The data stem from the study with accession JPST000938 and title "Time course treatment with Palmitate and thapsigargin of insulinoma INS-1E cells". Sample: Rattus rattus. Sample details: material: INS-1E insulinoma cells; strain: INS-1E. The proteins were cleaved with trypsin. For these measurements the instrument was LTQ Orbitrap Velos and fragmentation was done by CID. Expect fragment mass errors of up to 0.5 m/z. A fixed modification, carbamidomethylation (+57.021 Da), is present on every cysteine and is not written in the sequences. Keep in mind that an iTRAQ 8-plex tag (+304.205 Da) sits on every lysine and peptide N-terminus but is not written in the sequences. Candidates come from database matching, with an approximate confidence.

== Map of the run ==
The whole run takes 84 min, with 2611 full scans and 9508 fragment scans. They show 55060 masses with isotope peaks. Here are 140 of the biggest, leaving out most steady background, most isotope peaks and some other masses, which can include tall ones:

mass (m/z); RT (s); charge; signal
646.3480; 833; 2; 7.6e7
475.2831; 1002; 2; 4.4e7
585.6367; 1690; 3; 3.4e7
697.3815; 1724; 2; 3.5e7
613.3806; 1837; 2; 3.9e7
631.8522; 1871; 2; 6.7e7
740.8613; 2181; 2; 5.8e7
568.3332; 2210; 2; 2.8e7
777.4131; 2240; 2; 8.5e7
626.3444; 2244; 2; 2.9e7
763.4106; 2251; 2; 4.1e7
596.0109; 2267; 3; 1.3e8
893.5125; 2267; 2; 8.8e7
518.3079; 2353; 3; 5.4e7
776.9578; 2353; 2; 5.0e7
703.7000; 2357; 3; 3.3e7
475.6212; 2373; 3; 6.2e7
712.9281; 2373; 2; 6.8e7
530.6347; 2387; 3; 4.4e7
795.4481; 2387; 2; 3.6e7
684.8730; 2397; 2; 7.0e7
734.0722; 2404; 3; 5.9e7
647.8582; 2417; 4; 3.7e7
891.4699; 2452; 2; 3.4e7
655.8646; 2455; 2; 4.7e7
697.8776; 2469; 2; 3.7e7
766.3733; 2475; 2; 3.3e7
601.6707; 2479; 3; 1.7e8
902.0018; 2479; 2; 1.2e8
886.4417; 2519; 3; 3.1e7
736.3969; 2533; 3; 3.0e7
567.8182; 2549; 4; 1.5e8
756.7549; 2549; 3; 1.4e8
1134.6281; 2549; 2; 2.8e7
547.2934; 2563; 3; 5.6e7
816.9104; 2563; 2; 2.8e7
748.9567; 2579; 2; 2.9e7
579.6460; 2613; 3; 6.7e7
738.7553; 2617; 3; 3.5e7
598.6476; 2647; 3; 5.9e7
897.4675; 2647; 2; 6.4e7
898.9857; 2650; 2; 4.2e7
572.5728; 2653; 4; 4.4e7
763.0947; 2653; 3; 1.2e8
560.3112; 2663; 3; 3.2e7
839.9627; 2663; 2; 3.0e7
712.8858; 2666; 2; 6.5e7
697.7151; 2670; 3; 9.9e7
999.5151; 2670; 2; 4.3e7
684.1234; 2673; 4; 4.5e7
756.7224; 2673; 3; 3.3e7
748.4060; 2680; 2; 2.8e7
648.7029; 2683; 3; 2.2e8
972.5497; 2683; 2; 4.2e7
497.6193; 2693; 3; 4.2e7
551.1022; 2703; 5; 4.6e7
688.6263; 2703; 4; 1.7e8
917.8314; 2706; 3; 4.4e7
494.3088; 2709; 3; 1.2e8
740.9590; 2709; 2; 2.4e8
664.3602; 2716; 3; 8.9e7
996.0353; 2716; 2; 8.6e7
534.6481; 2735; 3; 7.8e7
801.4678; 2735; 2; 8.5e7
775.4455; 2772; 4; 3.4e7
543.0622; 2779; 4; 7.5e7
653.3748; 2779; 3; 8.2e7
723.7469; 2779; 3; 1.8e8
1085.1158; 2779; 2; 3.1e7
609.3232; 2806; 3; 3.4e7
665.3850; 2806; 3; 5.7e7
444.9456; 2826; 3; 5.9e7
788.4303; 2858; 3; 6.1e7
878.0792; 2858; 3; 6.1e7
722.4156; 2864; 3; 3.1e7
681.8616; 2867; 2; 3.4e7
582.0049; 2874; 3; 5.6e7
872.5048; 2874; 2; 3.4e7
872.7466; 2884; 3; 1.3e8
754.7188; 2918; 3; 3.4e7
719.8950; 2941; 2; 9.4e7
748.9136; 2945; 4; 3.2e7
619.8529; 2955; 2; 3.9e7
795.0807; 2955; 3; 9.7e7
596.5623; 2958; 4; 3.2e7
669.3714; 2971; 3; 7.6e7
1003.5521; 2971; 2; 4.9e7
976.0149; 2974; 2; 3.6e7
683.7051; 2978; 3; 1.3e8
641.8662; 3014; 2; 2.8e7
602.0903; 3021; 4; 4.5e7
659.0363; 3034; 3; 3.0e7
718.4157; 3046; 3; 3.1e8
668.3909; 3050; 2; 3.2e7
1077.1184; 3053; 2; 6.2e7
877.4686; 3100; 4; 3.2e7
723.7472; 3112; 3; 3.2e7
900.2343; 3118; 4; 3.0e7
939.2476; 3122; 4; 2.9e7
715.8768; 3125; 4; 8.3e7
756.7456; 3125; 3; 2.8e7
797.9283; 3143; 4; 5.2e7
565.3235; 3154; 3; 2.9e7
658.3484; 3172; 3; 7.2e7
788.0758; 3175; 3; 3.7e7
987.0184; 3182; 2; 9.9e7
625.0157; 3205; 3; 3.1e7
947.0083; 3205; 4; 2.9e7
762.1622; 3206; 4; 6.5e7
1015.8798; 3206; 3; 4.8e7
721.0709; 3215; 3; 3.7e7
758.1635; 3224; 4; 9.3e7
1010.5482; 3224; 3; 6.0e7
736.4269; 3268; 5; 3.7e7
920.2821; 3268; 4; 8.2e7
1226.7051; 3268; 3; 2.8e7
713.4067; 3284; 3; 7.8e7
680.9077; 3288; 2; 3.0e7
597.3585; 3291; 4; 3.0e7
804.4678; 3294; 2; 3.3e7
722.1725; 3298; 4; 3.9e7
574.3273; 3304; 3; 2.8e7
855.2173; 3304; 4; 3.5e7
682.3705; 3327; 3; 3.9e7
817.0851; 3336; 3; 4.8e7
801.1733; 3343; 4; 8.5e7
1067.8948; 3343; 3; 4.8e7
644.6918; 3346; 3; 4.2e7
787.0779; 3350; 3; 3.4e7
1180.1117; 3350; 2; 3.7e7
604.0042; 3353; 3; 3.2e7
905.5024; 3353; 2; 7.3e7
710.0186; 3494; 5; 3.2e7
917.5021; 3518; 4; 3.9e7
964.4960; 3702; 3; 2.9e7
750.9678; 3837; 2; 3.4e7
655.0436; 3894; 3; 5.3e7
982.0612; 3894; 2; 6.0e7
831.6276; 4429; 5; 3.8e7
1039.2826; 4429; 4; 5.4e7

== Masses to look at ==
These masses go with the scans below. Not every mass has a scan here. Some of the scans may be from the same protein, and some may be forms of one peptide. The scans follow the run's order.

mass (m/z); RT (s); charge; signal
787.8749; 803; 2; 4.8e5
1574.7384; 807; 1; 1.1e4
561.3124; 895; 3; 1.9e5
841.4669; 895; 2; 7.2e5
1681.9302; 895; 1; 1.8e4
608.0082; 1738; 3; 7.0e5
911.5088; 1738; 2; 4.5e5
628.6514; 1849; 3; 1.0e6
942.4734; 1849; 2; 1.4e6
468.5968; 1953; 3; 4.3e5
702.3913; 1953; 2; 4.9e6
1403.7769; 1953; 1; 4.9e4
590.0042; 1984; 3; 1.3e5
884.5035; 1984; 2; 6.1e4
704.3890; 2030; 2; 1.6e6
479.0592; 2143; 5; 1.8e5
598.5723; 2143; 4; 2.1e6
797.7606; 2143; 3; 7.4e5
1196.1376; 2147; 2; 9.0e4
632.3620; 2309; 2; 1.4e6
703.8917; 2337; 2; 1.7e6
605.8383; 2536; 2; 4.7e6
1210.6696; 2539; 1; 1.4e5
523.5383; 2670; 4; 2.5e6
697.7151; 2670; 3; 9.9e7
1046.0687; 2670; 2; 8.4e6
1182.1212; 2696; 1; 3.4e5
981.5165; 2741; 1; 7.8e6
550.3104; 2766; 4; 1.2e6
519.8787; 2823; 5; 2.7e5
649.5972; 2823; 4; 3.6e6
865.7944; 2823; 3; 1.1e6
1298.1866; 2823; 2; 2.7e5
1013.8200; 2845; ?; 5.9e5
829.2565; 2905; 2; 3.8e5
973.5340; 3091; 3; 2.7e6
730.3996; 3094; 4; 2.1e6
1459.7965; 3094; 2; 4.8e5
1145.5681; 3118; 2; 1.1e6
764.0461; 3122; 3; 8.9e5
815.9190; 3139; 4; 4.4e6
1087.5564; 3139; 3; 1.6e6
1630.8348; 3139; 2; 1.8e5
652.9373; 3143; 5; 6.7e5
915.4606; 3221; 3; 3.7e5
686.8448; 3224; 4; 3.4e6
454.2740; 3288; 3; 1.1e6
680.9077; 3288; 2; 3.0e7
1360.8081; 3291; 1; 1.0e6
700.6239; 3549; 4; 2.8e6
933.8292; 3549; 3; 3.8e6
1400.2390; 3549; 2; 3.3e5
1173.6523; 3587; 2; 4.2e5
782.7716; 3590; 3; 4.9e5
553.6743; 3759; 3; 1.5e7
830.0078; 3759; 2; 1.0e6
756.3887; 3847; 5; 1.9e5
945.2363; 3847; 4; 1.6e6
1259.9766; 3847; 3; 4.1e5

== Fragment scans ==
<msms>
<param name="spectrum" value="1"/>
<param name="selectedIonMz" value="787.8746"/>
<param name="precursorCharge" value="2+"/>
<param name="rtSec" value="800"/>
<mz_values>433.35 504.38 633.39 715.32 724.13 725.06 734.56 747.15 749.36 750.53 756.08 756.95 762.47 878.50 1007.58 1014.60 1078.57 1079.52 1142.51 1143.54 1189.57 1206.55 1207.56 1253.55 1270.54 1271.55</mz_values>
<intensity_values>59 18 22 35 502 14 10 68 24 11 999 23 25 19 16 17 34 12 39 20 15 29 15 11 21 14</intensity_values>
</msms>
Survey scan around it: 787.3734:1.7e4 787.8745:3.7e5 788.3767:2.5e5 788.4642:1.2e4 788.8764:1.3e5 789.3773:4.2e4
Candidate sequences:
- QAEESM(+15.99)VASM(+15.99)R: strong
Peak annotations:
mz,ion
433.35,b1
504.38,b2
633.39,b3
762.47,b4
1078.57,b7-17
1079.52,b7-17 iso1
1142.51,y10
1143.54,y10 iso1

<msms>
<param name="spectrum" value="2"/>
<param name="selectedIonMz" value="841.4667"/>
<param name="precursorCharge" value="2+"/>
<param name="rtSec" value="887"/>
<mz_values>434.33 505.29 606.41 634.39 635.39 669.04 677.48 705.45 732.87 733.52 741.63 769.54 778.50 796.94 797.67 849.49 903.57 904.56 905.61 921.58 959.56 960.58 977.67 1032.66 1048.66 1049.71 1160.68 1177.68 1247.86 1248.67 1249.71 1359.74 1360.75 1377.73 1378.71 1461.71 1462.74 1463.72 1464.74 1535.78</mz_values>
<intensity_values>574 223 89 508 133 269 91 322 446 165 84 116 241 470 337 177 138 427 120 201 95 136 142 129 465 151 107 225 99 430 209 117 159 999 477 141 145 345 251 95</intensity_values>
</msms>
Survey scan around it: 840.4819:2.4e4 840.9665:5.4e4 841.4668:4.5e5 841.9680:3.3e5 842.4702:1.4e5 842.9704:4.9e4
Candidate sequences:
- EAEAQAKQQA: very strong
Peak annotations:
mz,ion
434.33,b1
505.29,b2
606.41,a3
634.39,b3
635.39,b3 iso1
669.04,b7^2
677.48,a4
705.45,b4
732.87,b8^2
778.50,y4
796.94,b9^2
849.49,y5
904.56,b6
905.61,b6 iso1
959.56,y6-18
960.58,y6-17
977.67,y6
1048.66,y7
1049.71,y7 iso1
1160.68,y8-17
1177.68,y8
1248.67,y9
1249.71,y9 iso1

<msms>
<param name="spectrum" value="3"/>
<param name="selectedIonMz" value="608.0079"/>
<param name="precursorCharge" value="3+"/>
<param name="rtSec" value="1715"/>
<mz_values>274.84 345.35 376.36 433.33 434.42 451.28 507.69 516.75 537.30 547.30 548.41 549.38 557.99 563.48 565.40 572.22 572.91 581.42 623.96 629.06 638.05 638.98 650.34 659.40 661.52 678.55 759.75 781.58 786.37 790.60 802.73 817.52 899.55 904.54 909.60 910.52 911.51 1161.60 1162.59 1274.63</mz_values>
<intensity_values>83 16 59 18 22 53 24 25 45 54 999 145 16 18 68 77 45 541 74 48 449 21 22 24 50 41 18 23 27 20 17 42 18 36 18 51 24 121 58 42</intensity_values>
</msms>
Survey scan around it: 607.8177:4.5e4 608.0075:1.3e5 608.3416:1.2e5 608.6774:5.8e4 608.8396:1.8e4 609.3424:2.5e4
Candidate sequences:
- AGPEGTSQEIPK: very strong
Peak annotations:
mz,ion
274.84,y2^2
376.36,b1
434.42,y1-17
451.28,y1
516.75,b8^2
548.41,y2
549.38,y2 iso1
581.42,b9^2
629.06,b10-18^2
638.05,b10^2
659.40,b4
661.52,y3
790.60,y4
817.52,b6
904.54,b7
1161.60,b9
1162.59,b9 iso1
1274.63,b10

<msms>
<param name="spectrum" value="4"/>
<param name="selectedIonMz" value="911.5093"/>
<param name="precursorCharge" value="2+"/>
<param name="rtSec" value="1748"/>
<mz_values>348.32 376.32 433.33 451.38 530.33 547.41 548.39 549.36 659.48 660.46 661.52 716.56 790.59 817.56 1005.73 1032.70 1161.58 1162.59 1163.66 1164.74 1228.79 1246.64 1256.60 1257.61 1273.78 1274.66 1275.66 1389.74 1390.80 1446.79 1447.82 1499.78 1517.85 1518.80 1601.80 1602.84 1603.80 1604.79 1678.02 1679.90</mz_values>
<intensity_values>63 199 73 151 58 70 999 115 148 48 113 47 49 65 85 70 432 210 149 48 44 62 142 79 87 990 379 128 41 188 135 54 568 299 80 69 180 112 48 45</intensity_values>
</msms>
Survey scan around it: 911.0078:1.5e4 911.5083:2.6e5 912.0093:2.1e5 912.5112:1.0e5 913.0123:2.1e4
The same neutral mass as scan 3, in a different charge state. Recurring here: that scan's b4, b6, b9, b10, y1, y2, y3 and y4.
Candidate sequences:
- AGPEGTSQEIPK: very strong
Peak annotations:
mz,ion
348.32,a1
376.32,b1
451.38,y1
530.33,b3
548.39,y2
549.36,y2 iso1
659.48,b4
660.46,b4 iso1
661.52,y3
716.56,b5
790.59,y4
817.56,b6
1005.73,y6
1032.70,b8
1161.58,b9
1162.59,b9 iso1
1163.66,y8
1164.74,y8 iso1
1246.64,a10
1256.60,b10-18
1274.66,b10
1275.66,b10 iso1
1389.74,y10
1390.80,y10 iso1
1446.79,y11
1447.82,y11 iso1

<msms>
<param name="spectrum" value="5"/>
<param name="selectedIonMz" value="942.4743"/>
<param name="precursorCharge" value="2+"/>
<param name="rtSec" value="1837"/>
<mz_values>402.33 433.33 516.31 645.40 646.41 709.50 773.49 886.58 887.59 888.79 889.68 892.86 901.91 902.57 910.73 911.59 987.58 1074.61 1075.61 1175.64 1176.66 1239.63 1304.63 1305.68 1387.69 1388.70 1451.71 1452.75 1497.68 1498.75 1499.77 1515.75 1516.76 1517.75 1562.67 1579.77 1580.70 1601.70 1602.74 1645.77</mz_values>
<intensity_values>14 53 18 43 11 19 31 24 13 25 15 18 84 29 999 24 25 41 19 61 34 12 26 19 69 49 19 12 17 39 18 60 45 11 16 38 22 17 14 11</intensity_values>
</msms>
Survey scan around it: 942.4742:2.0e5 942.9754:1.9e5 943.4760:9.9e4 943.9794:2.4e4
Candidate sequences:
- QM(+15.99)ETSTLQNEVQR: strong
Peak annotations:
mz,ion
402.33,y3
433.33,b1
645.40,y5
646.41,y5 iso1
773.49,y6
886.58,y7
887.59,y7 iso1
987.58,y8
1074.61,y9
1075.61,y9 iso1
1175.64,y10
1176.66,y10 iso1
1239.63,b8
1304.63,y11
1305.68,y11 iso1

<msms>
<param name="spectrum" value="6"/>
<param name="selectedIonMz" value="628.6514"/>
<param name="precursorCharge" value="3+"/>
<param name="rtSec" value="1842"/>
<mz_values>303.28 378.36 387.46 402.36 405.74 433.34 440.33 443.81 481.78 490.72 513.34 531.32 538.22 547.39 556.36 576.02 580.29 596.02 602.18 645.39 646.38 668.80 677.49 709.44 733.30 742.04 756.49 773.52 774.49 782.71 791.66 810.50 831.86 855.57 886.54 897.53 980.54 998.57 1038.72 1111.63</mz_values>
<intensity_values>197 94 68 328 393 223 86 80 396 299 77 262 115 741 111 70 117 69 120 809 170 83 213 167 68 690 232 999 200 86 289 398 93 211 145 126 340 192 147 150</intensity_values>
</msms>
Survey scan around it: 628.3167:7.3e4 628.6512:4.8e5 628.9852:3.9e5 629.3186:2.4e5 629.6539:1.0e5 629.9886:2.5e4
Same neutral mass as scan 5, in a different charge state and at about the same time. Shared peaks include scan 5's b1, y3, y5, y6 and y7.
Candidate sequences:
- QM(+15.99)ETSTLQNEVQR: very strong
Peak annotations:
mz,ion
303.28,y2
378.36,y6-18^2
387.46,y6^2
402.36,y3
405.74,b4^2
433.34,b1
443.81,y7^2
490.72,b6-18^2
513.34,y4-18
531.32,y4
538.22,y9^2
547.39,b7-18^2
556.36,b7^2
645.39,y5
646.38,y5 iso1
677.49,b9^2
709.44,b3
742.04,b10^2
756.49,y6-17
773.52,y6
774.49,y6 iso1
782.71,b11-18^2
791.66,b11^2
810.50,b4
855.57,b12^2
886.54,y7
897.53,b5
980.54,b6-18
998.57,b6
1111.63,b7

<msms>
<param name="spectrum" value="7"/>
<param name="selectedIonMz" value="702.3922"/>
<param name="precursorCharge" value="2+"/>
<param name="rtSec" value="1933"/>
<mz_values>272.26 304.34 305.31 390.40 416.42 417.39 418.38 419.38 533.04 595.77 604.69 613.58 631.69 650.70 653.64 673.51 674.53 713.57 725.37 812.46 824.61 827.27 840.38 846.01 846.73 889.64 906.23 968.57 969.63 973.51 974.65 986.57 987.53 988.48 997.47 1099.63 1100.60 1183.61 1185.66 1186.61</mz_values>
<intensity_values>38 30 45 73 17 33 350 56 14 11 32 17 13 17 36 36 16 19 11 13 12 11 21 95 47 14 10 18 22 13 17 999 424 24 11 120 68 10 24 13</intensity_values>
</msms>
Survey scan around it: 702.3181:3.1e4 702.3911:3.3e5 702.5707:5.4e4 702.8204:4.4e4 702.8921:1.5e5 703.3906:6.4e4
Candidate sequences:
- IPSEQEQLR: strong
Peak annotations:
mz,ion
390.40,a1
418.38,b1
419.38,b1 iso1
673.51,y5
674.53,y5 iso1
969.63,y8-17
986.57,y8
987.53,y8 iso1
1099.63,b7-17
1100.60,b7-17 iso1

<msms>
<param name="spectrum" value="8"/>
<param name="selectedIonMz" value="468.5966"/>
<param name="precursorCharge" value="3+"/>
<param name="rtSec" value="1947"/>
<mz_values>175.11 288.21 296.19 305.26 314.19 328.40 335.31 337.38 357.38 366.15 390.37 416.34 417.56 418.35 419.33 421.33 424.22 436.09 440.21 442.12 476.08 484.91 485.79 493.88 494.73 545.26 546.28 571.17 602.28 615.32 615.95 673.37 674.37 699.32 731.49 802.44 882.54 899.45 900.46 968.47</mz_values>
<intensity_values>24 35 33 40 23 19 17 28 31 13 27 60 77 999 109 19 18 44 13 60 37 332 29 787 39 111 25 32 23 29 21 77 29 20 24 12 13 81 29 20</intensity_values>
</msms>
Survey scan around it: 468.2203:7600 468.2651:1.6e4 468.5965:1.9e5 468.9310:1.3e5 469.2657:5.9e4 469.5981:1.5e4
Candidate sequences:
- IPSEQEQLR: very strong
Peak annotations:
mz,ion
175.11,y1
288.21,y2
337.38,y5^2
357.38,b4-18^2
390.37,a1
416.34,y3
418.35,b1
419.33,b1 iso1
484.91,y8-18^2
493.88,y8^2
545.26,y4
546.28,y4 iso1
602.28,b3
615.32,b8^2
673.37,y5
674.37,y5 iso1
731.49,b4
802.44,y6

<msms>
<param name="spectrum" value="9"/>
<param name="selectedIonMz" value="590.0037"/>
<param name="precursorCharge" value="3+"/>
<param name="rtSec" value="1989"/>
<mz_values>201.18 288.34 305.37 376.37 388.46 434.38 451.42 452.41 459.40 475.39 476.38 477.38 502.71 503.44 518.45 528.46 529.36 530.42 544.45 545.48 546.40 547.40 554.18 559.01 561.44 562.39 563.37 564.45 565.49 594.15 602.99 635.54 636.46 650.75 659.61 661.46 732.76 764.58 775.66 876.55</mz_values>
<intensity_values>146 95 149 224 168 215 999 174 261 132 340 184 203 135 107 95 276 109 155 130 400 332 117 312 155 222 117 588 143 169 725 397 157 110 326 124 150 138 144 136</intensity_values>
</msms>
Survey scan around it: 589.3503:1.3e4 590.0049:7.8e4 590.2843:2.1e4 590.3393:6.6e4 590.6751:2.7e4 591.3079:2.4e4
Candidate sequences:
- EINTNQEALK: very strong
Peak annotations:
mz,ion
434.38,b1
451.42,y1
452.41,y1 iso1
502.71,b6^2
529.36,b2-18
530.42,b2-18 iso1
546.40,y2-18
564.45,y2
565.49,y2 iso1
602.99,b8^2
635.54,y3
636.46,y3 iso1
659.61,b9^2
661.46,b3
764.58,y4
876.55,b5

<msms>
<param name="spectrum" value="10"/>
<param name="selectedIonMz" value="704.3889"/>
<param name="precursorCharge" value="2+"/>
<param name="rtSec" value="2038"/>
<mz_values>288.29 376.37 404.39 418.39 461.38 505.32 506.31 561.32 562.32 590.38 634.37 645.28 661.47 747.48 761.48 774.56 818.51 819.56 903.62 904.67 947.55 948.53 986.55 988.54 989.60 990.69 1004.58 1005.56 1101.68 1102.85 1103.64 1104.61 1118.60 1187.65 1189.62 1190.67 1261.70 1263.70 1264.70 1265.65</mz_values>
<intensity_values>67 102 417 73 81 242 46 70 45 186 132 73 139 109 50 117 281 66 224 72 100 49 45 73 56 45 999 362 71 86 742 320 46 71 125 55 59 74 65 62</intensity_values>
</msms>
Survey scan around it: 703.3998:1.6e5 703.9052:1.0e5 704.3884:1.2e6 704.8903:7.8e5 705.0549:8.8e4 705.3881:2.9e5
Candidate sequences:
- VGEAIETTQR: very strong
Peak annotations:
mz,ion
376.37,a1
404.39,b1 or y3
461.38,b2
505.32,y4
506.31,y4 iso1
590.38,b3
634.37,y5
661.47,b4
747.48,y6
774.56,b5
818.51,y7
819.56,y7 iso1
903.62,b6
904.67,b6 iso1
947.55,y8
948.53,y8 iso1
1004.58,y9
1005.56,y9 iso1

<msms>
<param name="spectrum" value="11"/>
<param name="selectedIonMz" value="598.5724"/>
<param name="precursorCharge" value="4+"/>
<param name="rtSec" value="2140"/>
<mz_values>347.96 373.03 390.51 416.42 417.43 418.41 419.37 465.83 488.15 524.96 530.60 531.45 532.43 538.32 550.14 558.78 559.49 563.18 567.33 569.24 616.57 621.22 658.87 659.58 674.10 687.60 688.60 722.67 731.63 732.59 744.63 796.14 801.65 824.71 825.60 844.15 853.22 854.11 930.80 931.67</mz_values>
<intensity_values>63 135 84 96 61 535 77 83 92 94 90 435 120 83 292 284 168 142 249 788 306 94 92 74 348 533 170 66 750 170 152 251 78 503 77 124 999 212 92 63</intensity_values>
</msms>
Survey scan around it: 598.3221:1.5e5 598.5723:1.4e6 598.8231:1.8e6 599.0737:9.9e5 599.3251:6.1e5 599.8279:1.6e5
Candidate sequences:
- ILGVGGEDDDGEVHRSK: very strong
Peak annotations:
mz,ion
347.96,y3^2
390.51,a1
416.42,y4^2
418.41,b1
419.37,b1 iso1
465.83,y5^2 or b7^2
488.15,y10^3
530.60,y6^2
531.45,b2
532.43,b2 iso1
538.32,y2
569.24,y13^3
616.57,y8^2
621.22,y15^3
659.58,a4
674.10,y9^2
687.60,b4
688.60,b4 iso1
731.63,y10^2 or b12^2
744.63,b5
796.14,y11^2
801.65,b6
824.71,y12^2
844.15,y13-18^2
853.22,y13^2
930.80,y5 or b7

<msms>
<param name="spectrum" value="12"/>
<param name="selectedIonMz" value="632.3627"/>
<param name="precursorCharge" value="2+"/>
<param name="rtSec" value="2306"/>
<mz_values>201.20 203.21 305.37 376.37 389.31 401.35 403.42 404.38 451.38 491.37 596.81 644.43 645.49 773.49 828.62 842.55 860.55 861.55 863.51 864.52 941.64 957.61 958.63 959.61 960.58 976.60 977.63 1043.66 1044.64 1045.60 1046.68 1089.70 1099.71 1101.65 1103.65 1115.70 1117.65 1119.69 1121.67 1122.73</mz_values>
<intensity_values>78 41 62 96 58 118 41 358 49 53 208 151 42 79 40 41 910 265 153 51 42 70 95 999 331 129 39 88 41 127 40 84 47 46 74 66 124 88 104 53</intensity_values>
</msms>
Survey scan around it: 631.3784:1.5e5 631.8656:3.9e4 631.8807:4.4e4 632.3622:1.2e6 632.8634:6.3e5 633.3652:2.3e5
Candidate sequences:
- VSENELLR: very strong
Peak annotations:
mz,ion
376.37,a1
401.35,y3
404.38,b1
491.37,b2
644.43,y5
645.49,y5 iso1
773.49,y6
842.55,y7-18
860.55,y7
861.55,y7 iso1
863.51,b5
864.52,b5 iso1
958.63,b6-18
959.61,b6-17
960.58,b6-17 iso1
976.60,b6
977.63,b6 iso1
1089.70,b7

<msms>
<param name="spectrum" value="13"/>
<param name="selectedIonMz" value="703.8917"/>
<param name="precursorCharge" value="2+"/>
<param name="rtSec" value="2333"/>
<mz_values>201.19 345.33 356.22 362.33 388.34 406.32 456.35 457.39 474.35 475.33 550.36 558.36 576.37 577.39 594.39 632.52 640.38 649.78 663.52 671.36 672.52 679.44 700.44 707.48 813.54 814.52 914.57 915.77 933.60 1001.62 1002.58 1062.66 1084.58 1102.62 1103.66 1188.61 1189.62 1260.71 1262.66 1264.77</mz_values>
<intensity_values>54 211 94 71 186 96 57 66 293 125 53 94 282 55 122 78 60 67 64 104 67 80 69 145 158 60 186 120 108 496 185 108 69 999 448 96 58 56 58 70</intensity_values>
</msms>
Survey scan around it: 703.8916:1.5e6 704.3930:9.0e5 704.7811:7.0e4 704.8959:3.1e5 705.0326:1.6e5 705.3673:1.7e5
Candidate sequences:
- TSTIPEELGR: very strong
Peak annotations:
mz,ion
345.33,y3
406.32,b1
456.35,y4-18
457.39,y4-17
474.35,y4
576.37,b3-18
594.39,b3
679.44,a4
700.44,y6
707.48,b4
813.54,y7
814.52,y7 iso1
914.57,y8
915.77,y8 iso1
933.60,b6
1001.62,y9
1002.58,y9 iso1
1062.66,b7

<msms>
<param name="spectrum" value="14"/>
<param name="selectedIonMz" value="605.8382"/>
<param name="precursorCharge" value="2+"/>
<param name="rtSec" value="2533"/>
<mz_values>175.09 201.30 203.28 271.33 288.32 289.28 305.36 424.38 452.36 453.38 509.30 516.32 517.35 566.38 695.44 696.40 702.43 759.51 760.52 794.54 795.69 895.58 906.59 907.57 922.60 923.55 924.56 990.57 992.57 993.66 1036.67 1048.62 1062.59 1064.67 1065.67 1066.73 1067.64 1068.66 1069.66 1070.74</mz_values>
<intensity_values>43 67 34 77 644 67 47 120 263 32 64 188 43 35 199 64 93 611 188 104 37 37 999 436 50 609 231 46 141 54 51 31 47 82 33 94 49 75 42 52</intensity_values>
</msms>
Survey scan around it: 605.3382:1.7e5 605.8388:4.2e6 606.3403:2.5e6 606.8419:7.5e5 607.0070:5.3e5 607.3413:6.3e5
Candidate sequences:
- FGGEVELR: very strong
Peak annotations:
mz,ion
175.09,y1
271.33,y2-17
288.32,y2
424.38,a1
452.36,b1
453.38,b1 iso1
509.30,b2
516.32,y4
517.35,y4 iso1
566.38,b3
695.44,b4
696.40,b4 iso1
702.43,y6
759.51,y7
760.52,y7 iso1
794.54,b5
795.69,b5 iso1
895.58,a6
923.55,b6
924.56,b6 iso1
1036.67,b7

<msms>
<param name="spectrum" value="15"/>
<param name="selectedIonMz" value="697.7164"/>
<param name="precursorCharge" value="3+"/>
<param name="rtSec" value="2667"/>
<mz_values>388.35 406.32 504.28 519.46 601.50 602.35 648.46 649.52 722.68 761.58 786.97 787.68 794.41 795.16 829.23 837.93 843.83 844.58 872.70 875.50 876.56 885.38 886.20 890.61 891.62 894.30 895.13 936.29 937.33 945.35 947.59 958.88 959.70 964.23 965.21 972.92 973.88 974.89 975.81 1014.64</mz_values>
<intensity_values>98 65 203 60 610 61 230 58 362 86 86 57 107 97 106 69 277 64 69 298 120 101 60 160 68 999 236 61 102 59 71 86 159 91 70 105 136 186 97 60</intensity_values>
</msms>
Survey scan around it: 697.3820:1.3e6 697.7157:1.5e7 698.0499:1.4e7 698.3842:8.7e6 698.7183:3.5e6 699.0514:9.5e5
Candidate sequences:
- TIEIEGLRGANESLER: very strong
Peak annotations:
mz,ion
406.32,b1
504.28,y4
519.46,b2
601.50,y11^2
648.46,b3
649.52,b3 iso1
722.68,y13^2
761.58,b4
786.97,y14^2
794.41,b12^2
829.23,b13-18^2
837.93,b13^2
843.83,y15^2
875.50,y8
876.56,y8 iso1
890.61,b5
891.62,b5 iso1
894.30,b14^2
947.59,b6
1014.64,y9-17

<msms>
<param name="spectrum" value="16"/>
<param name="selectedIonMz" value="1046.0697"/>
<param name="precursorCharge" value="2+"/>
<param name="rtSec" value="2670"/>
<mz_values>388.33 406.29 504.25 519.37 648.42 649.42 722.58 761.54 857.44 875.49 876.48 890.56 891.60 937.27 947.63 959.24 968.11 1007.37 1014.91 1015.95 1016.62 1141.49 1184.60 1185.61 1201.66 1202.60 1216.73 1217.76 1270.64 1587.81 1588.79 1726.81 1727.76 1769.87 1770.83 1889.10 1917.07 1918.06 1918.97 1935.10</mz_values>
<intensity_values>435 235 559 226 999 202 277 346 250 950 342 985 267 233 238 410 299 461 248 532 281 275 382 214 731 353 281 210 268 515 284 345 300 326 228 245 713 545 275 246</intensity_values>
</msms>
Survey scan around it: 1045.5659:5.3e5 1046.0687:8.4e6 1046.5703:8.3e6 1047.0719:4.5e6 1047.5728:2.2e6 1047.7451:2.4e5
Same neutral mass as scan 15, in a different charge state and at about the same time. Recurring here: that scan's b2, b3, b4, b5, b6, y4, y8 and y13^2.
Candidate sequences:
- TIEIEGLRGANESLER: very strong
Peak annotations:
mz,ion
406.29,b1
504.25,y4
519.37,b2
648.42,b3
649.42,b3 iso1
722.58,y13^2
761.54,b4
857.44,y8-18
875.49,y8
876.48,y8 iso1
890.56,b5
891.60,b5 iso1
947.63,b6
959.24,b15^2
1184.60,y11-17
1185.61,y11-17 iso1
1201.66,y11
1202.60,y11 iso1
1216.73,b8
1217.76,b8 iso1
1587.81,b12
1588.79,b12 iso1
1889.10,a15
1917.07,b15
1918.06,b15 iso1

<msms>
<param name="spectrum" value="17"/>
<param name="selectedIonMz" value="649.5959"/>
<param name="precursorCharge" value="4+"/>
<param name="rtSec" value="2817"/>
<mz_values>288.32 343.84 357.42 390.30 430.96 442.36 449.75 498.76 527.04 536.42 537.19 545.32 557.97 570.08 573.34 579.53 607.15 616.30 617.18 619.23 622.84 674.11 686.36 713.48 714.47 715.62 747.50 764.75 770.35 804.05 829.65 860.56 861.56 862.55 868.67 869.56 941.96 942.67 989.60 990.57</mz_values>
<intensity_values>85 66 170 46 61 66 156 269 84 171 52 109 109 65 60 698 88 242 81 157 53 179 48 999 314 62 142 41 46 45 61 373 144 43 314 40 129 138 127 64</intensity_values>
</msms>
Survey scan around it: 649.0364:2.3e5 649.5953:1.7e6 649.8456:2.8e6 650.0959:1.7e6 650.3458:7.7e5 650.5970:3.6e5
Candidate sequences:
- HEDLKDM(+15.99)LEFPAQELR: very strong
Peak annotations:
mz,ion
288.32,y2
343.84,b3^2
357.42,y6^2
430.96,y7^2
442.36,b1
536.42,b8^3
545.32,y4
579.53,b9^3
674.11,b6^2 or y11-18^2
686.36,b3
713.48,y6
714.47,y6 iso1
747.50,b7^2
804.05,b8^2
860.56,y7
861.56,y7 iso1
868.67,b9^2
941.96,b10^2
989.60,y8

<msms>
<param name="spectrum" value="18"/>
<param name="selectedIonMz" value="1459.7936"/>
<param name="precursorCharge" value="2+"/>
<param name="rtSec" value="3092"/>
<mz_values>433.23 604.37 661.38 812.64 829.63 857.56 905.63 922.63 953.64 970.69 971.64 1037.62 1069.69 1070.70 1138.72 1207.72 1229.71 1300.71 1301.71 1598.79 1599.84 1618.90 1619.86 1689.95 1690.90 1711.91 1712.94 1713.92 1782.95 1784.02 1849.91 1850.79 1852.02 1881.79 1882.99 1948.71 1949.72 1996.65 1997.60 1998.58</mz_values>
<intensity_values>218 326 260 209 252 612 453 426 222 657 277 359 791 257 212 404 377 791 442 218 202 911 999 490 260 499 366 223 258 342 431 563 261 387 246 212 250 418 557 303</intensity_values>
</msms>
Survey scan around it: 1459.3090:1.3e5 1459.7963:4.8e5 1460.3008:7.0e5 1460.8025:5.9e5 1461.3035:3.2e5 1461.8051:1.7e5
Candidate sequences:
- QGNGPVLVCAPSNIAVDQLTEK: very strong
Peak annotations:
mz,ion
433.23,b1
604.37,b3
661.38,b4
829.63,a6
857.56,b6
922.63,y5
953.64,b7-17
970.69,b7
971.64,b7 iso1
1037.62,y6
1069.69,b8
1070.70,b8 iso1
1207.72,y8
1229.71,b9
1300.71,b10
1301.71,b10 iso1
1598.79,b13
1599.84,b13 iso1
1618.90,y12
1619.86,y12 iso1
1689.95,y13
1690.90,y13 iso1
1711.91,b14
1712.94,b14 iso1
1782.95,b15
1784.02,b15 iso1
1849.91,y14
1850.79,y14 iso1

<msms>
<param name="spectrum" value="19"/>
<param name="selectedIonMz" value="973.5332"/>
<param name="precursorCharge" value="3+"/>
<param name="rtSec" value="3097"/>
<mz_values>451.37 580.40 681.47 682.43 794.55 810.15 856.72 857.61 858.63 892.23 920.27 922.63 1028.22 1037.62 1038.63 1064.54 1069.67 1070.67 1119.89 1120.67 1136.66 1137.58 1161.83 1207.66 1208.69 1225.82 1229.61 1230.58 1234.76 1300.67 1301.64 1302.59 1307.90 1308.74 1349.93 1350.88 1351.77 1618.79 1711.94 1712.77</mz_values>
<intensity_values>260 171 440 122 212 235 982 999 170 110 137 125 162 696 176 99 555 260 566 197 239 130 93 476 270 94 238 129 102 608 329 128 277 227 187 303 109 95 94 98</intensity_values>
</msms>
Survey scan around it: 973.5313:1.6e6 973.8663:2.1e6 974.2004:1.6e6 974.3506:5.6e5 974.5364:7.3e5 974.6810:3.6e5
The same neutral mass as scan 18, in a different charge state and at about the same time. The peaks in common include scan 18's b8, b9, b10, b14, y5, y6, y8 and y12.
Candidate sequences:
- QGNGPVLVCAPSNIAVDQLTEK: very strong
Peak annotations:
mz,ion
451.37,y1
580.40,y2
681.47,y3
682.43,y3 iso1
794.55,y4
810.15,y12^2
856.72,b14^2
857.61,b6
858.63,b6 iso1
892.23,b15^2
922.63,y5
1037.62,y6
1038.63,y6 iso1
1069.67,b8
1070.67,b8 iso1
1119.89,b19^2
1136.66,y7
1137.58,y7 iso1
1207.66,y8
1208.69,y8 iso1
1225.82,b21-18^2
1229.61,b9
1230.58,b9 iso1
1234.76,b21^2 or y21-18^2
1300.67,b10
1301.64,b10 iso1
1618.79,y12
1711.94,b14
1712.77,b14 iso1

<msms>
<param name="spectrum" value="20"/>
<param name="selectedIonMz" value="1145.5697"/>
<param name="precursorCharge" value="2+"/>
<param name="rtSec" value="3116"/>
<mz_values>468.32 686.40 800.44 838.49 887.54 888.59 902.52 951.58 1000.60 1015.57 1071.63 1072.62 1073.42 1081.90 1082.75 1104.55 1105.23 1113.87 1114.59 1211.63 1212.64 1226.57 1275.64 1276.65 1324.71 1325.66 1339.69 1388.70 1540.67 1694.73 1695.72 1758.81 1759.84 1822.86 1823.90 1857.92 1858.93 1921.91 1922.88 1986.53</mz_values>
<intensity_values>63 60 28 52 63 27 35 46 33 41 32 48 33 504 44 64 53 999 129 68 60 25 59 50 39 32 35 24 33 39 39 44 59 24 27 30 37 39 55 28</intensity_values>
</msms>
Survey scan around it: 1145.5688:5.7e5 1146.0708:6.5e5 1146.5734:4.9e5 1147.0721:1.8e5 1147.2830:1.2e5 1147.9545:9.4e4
Candidate sequences:
- YGM(+15.99)TEIGM(+15.99)ALSNPLTEAR: strong
Peak annotations:
mz,ion
468.32,b1
686.40,y6
800.44,y7
887.54,y8
888.59,y8 iso1
902.52,b5
1000.60,y9
1015.57,b6
1071.63,y10
1072.62,b7
1275.64,y12
1276.65,y12 iso1
1388.70,y13
1822.86,y17
1823.90,y17 iso1

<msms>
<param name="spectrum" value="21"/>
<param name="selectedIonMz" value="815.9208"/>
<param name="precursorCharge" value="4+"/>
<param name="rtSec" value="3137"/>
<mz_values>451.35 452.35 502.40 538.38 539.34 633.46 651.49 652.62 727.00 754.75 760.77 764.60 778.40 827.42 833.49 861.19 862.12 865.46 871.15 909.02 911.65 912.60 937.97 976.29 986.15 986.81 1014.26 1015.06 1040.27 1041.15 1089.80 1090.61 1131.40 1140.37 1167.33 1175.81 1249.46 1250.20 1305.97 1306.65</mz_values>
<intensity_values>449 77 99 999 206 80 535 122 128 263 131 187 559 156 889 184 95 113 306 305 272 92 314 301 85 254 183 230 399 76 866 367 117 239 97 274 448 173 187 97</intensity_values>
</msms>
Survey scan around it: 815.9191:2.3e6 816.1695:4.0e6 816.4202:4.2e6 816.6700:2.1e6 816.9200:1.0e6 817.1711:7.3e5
Candidate sequences:
- VTYM(+15.99)EEERNFTTEQVTAM(+15.99)LLSK: very strong
Peak annotations:
mz,ion
451.35,y1
452.35,y1 iso1
538.38,y2
539.34,y2 iso1
633.46,y3-18
651.49,y3
652.62,y3 iso1
764.60,y4
861.19,b11^2
865.46,y19^3
911.65,y5
912.60,y5 iso1
976.29,b13^2
1040.27,b14^2
1089.80,b15^2
1140.37,b16^2
1175.81,b17^2
1249.46,b18^2
1305.97,b19^2

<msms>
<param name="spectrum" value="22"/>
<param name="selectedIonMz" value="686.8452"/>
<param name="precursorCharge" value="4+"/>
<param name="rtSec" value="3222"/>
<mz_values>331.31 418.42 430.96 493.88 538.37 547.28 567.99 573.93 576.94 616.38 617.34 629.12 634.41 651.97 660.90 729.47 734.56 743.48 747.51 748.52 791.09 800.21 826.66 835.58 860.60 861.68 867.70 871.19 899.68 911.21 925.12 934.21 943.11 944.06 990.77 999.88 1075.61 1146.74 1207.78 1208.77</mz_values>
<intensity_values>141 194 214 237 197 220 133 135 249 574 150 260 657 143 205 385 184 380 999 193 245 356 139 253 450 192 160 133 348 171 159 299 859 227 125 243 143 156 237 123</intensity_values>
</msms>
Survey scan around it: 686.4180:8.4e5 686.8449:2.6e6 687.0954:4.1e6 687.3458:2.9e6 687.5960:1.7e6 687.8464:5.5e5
Candidate sequences:
- LESIISGAALM(+15.99)ADSSCTRDDRR: very strong
Peak annotations:
mz,ion
331.31,y2
418.42,b1
430.96,b5^2
538.37,b8^2
547.28,b2
573.93,b9^2
576.94,y9^2
616.38,b3-18
617.34,b3-18 iso1
629.12,y17^3
634.41,b3
660.90,y11-18^2 or y18-18^3
729.47,b4-18
734.56,y12-18^2
743.48,y12^2
747.51,b4
748.52,b4 iso1
791.09,y13-18^2
800.21,y13^2
835.58,y14^2
860.60,b5
861.68,b5 iso1
871.19,y15^2
899.68,y16^2
943.11,y17^2
999.88,y18^2
1075.61,b8
1146.74,b9
1207.78,b20^2

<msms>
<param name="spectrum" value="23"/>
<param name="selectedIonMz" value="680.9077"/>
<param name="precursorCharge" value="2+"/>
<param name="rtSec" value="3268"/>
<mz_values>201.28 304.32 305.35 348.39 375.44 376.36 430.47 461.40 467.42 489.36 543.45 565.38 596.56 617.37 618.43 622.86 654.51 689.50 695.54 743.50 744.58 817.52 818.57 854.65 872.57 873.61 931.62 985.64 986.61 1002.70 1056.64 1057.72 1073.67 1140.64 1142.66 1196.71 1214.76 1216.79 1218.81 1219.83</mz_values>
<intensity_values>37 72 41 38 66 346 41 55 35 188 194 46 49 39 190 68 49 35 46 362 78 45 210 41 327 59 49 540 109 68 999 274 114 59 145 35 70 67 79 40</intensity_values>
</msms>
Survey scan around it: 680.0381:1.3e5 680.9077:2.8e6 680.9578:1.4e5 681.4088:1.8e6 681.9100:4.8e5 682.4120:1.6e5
Candidate sequences:
- ALEAELAALR: very strong
Peak annotations:
mz,ion
348.39,a1
376.36,b1
430.47,y4
461.40,a2
489.36,b2
543.45,y5
618.43,b3
654.51,y6-18
689.50,b4
743.50,y7
744.58,y7 iso1
818.57,b5
854.65,y8-18
872.57,y8
873.61,y8 iso1
931.62,b6
985.64,y9
986.61,y9 iso1
1002.70,b7
1073.67,b8

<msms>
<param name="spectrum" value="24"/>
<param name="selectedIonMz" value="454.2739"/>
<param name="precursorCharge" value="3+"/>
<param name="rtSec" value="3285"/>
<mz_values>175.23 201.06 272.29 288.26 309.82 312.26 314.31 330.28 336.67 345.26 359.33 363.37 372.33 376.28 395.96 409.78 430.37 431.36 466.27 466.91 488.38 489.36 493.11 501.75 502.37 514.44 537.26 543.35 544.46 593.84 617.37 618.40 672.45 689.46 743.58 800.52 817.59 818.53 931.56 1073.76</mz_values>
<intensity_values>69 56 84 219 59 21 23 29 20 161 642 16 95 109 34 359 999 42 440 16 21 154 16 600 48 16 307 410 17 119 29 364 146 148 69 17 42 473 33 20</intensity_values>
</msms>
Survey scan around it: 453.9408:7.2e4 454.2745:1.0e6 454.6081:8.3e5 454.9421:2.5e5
Same neutral mass as scan 23, at another charge and at about the same time. The peaks in common include that scan's b3, b4, b5, b6, b8, y4, y5 and y7.
Candidate sequences:
- ALEAELAALR: very strong
Peak annotations:
mz,ion
175.23,y1
272.29,y5^2
288.26,y2
309.82,b3^2
345.26,b4^2
359.33,y3
372.33,y7^2
376.28,b1
409.78,b5^2
430.37,y4
431.36,y4 iso1
466.27,b6^2
489.36,b2
501.75,b7^2
537.26,b8^2
543.35,y5
544.46,y5 iso1
593.84,b9^2
618.40,b3
672.45,y6
689.46,b4
743.58,y7
818.53,b5
931.56,b6
1073.76,b8

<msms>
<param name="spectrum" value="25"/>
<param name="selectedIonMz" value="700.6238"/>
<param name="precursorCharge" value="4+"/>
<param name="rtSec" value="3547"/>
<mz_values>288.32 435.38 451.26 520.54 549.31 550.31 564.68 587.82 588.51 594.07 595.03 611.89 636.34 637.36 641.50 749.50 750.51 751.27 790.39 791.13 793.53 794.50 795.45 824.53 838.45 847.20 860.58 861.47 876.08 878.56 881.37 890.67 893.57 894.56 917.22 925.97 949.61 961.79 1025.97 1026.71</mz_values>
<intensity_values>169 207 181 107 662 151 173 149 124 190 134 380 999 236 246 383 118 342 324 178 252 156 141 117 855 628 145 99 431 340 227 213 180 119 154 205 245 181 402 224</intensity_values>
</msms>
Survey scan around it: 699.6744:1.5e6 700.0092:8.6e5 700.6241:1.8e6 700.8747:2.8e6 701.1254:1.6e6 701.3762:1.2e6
Candidate sequences:
- KYDADSSGFISAAELSNFLR: very strong
Peak annotations:
mz,ion
288.32,y2
435.38,y3
549.31,y4
550.31,y4 iso1
636.34,y5
637.36,y5 iso1
749.50,y6
750.51,y6 iso1
790.39,b9^2
847.20,b10^2
860.58,y7-18
878.56,y7
890.67,b11^2
917.22,b12-18^2
925.97,b12^2
949.61,y8
961.79,b13^2
1025.97,b14^2

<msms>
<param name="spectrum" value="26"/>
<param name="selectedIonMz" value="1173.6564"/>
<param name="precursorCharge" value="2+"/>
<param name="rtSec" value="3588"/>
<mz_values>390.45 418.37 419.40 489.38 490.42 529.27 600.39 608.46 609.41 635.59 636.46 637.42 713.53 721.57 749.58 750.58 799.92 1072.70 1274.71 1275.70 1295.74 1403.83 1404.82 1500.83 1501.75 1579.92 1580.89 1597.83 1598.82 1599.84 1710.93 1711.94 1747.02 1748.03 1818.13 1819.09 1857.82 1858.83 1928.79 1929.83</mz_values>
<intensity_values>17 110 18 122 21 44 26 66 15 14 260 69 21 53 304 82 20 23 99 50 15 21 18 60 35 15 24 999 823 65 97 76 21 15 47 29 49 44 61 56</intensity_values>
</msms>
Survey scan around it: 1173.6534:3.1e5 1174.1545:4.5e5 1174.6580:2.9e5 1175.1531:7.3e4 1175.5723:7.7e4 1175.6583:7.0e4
Candidate sequences:
- LAFLPPEPTYTVLAPEQR: very strong
Peak annotations:
mz,ion
418.37,b1
419.40,b1 iso1
489.38,b2
490.42,b2 iso1
529.27,y4
600.39,y5
608.46,a3
636.46,b3
637.42,b3 iso1
713.53,y6
721.57,a4
749.58,b4
750.58,b4 iso1
1072.70,b7
1274.71,y11
1275.70,y11 iso1
1403.83,y12
1404.82,y12 iso1
1500.83,y13
1501.75,y13 iso1
1579.92,y14-18
1580.89,y14-17
1597.83,y14
1598.82,y14 iso1
1710.93,y15
1711.94,y15 iso1
1747.02,b13
1748.03,b13 iso1
1818.13,b14
1819.09,b14 iso1

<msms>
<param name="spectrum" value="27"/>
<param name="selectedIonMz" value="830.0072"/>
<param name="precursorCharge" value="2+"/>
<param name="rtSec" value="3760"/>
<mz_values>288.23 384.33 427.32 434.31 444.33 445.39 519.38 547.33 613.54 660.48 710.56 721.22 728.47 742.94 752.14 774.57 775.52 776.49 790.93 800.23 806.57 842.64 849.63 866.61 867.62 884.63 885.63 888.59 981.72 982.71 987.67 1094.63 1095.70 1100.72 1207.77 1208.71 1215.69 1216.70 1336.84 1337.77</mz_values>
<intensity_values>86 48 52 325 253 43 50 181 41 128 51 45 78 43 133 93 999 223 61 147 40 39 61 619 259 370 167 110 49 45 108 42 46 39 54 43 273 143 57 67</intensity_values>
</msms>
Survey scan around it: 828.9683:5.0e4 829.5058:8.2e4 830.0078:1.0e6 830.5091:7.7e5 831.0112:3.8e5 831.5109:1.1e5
Candidate sequences:
- EIIDLVLDRIR: very strong
Peak annotations:
mz,ion
288.23,y2
427.32,y3-17
434.31,b1
444.33,y3
445.39,y3 iso1
519.38,a2
547.33,b2
613.54,y10^2
660.48,b3
775.52,b4
776.49,b4 iso1
866.61,y7-18
884.63,y7
885.63,y7 iso1
888.59,b5
981.72,y8-18
987.67,b6
1094.63,y9-18
1095.70,y9-17
1100.72,b7
1207.77,y10-18
1215.69,b8
1216.70,b8 iso1

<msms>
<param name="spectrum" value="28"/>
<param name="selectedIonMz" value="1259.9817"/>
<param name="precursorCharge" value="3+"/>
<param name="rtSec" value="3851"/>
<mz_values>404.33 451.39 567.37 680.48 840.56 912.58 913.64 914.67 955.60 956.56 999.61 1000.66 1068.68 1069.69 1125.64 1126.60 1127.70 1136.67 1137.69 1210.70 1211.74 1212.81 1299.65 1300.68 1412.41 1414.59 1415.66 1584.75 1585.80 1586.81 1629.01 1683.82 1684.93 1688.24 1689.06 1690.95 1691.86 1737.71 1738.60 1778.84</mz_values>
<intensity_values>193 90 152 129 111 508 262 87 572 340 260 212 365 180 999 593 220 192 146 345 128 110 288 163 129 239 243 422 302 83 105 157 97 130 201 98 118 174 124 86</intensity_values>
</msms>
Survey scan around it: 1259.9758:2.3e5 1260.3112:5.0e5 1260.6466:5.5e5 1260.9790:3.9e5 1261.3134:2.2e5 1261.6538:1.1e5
Candidate sequences:
- VYLCDIGIPQQVFQEVGIDYHSPFGCK: very strong
Peak annotations:
mz,ion
404.33,b1
451.39,y1
567.37,b2
680.48,b3
840.56,b4
912.58,y5
913.64,y5 iso1
955.60,b5
956.56,b5 iso1
999.61,y6
1000.66,y6 iso1
1068.68,b6
1069.69,b6 iso1
1125.64,b7
1126.60,b7 iso1
1136.67,y7
1137.69,y7 iso1
1210.70,a8
1299.65,y8
1300.68,y8 iso1
1412.41,y22^2
1414.59,y9
1415.66,y9 iso1
1584.75,y11
1585.80,y11 iso1
1683.82,y12
1684.93,y12 iso1
1688.24,y26^2
1690.95,b12
1691.86,b12 iso1

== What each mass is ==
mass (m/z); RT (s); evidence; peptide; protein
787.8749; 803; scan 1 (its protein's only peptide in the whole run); QAEESM(+15.99)VASM(+15.99)R; Arfgap2 (rests on one peptide)
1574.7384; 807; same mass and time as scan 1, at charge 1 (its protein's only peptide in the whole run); QAEESM(+15.99)VASM(+15.99)R; Arfgap2 (rests on one peptide)
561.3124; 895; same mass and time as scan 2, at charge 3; EAEAQAKQQA; Sh3bgrl
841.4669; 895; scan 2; EAEAQAKQQA; Sh3bgrl
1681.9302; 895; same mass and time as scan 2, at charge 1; EAEAQAKQQA; Sh3bgrl
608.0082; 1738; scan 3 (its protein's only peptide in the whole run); AGPEGTSQEIPK; Pop1 (rests on one peptide)
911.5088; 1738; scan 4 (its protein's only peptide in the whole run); AGPEGTSQEIPK; Pop1 (rests on one peptide)
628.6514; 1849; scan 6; QM(+15.99)ETSTLQNEVQR; Trip11
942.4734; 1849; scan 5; QM(+15.99)ETSTLQNEVQR; Trip11
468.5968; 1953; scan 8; IPSEQEQLR; Upf1
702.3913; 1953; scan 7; IPSEQEQLR; Upf1
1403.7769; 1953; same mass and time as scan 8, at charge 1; IPSEQEQLR; Upf1
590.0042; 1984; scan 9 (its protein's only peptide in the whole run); EINTNQEALK; Atp6v0a1 (rests on one peptide)
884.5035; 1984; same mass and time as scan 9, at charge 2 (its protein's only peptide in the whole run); EINTNQEALK; Atp6v0a1 (rests on one peptide)
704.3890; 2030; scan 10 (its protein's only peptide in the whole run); VGEAIETTQR; Ranbp10 (rests on one peptide)
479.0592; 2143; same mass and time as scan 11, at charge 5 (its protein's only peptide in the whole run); ILGVGGEDDDGEVHRSK; Tp53i11 (rests on one peptide)
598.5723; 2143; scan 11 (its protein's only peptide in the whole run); ILGVGGEDDDGEVHRSK; Tp53i11 (rests on one peptide)
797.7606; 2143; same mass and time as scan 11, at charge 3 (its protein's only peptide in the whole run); ILGVGGEDDDGEVHRSK; Tp53i11 (rests on one peptide)
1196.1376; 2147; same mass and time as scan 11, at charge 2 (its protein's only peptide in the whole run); ILGVGGEDDDGEVHRSK; Tp53i11 (rests on one peptide)
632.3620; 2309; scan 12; VSENELLR; Trip11
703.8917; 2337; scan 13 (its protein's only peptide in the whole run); TSTIPEELGR; Atp9b (rests on one peptide)
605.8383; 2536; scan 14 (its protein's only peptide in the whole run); FGGEVELR; Rpia (rests on one peptide)
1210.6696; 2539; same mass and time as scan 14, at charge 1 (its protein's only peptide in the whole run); FGGEVELR; Rpia (rests on one peptide)
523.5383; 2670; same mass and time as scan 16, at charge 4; TIEIEGLRGANESLER; Ina
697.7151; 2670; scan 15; TIEIEGLRGANESLER; Ina
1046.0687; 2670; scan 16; TIEIEGLRGANESLER; Ina
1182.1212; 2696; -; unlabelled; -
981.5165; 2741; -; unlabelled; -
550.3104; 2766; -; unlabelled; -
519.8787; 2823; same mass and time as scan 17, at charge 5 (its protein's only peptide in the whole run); HEDLKDM(+15.99)LEFPAQELR; Supt5h (rests on one peptide)
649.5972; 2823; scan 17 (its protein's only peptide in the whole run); HEDLKDM(+15.99)LEFPAQELR; Supt5h (rests on one peptide)
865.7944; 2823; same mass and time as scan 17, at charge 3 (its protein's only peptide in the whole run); HEDLKDM(+15.99)LEFPAQELR; Supt5h (rests on one peptide)
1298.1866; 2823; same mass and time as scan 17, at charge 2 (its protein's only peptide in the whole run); HEDLKDM(+15.99)LEFPAQELR; Supt5h (rests on one peptide)
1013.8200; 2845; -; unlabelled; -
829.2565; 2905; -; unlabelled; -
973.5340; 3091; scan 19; QGNGPVLVCAPSNIAVDQLTEK; Upf1
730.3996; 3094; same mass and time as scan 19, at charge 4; QGNGPVLVCAPSNIAVDQLTEK; Upf1
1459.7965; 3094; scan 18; QGNGPVLVCAPSNIAVDQLTEK; Upf1
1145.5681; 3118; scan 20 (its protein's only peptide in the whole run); YGM(+15.99)TEIGM(+15.99)ALSNPLTEAR; Acsf3 (rests on one peptide)
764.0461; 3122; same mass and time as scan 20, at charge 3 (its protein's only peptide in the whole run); YGM(+15.99)TEIGM(+15.99)ALSNPLTEAR; Acsf3 (rests on one peptide)
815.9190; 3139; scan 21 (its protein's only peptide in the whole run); VTYM(+15.99)EEERNFTTEQVTAM(+15.99)LLSK; Hspa4 (rests on one peptide)
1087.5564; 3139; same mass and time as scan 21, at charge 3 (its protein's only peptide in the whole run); VTYM(+15.99)EEERNFTTEQVTAM(+15.99)LLSK; Hspa4 (rests on one peptide)
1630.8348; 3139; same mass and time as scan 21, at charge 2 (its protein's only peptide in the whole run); VTYM(+15.99)EEERNFTTEQVTAM(+15.99)LLSK; Hspa4 (rests on one peptide)
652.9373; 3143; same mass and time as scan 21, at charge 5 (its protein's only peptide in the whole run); VTYM(+15.99)EEERNFTTEQVTAM(+15.99)LLSK; Hspa4 (rests on one peptide)
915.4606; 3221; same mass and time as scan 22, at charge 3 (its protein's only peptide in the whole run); LESIISGAALM(+15.99)ADSSCTRDDRR; Ctnna1 (rests on one peptide)
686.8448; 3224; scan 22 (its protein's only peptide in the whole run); LESIISGAALM(+15.99)ADSSCTRDDRR; Ctnna1 (rests on one peptide)
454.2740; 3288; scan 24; ALEAELAALR; Ina
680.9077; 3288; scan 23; ALEAELAALR; Ina
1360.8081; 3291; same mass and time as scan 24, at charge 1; ALEAELAALR; Ina
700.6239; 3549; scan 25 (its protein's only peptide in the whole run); KYDADSSGFISAAELSNFLR; Scgn (rests on one peptide)
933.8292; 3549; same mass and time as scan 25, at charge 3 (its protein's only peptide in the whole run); KYDADSSGFISAAELSNFLR; Scgn (rests on one peptide)
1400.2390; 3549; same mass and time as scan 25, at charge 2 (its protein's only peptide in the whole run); KYDADSSGFISAAELSNFLR; Scgn (rests on one peptide)
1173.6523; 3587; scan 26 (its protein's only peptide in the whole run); LAFLPPEPTYTVLAPEQR; Abhd17c (rests on one peptide)
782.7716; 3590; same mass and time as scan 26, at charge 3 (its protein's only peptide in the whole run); LAFLPPEPTYTVLAPEQR; Abhd17c (rests on one peptide)
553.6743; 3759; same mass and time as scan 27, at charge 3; EIIDLVLDRIR; Tuba1a (or a close relative)
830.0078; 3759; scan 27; EIIDLVLDRIR; Tuba1a (or a close relative)
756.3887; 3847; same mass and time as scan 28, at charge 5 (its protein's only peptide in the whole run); VYLCDIGIPQQVFQEVGIDYHSPFGCK; Edc3 (rests on one peptide)
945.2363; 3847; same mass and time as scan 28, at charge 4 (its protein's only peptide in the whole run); VYLCDIGIPQQVFQEVGIDYHSPFGCK; Edc3 (rests on one peptide)
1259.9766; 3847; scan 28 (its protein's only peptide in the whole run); VYLCDIGIPQQVFQEVGIDYHSPFGCK; Edc3 (rests on one peptide)

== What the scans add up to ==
- Scans 5, 6 and 12: 2 peptides of Thyroid hormone receptor interactor 11 (Trip11, A0A8I5ZKA2, Rattus norvegicus). These scans cover residues 1394-1401 and 1517-1529 of its 1914 residues.
- Scans 7, 8, 18 and 19: 2 peptides of Regulator of nonsense transcripts 1 (Upf1, A0A0U1RS25, Rattus norvegicus). These scans cover residues 240-248 and 518-539 of its 1124 residues.
- Scans 15, 16, 23 and 24: 2 peptides of Alpha-internexin (Ina, P23565, Rattus norvegicus). These scans cover residues 121-130 and 323-338 of its 505 residues.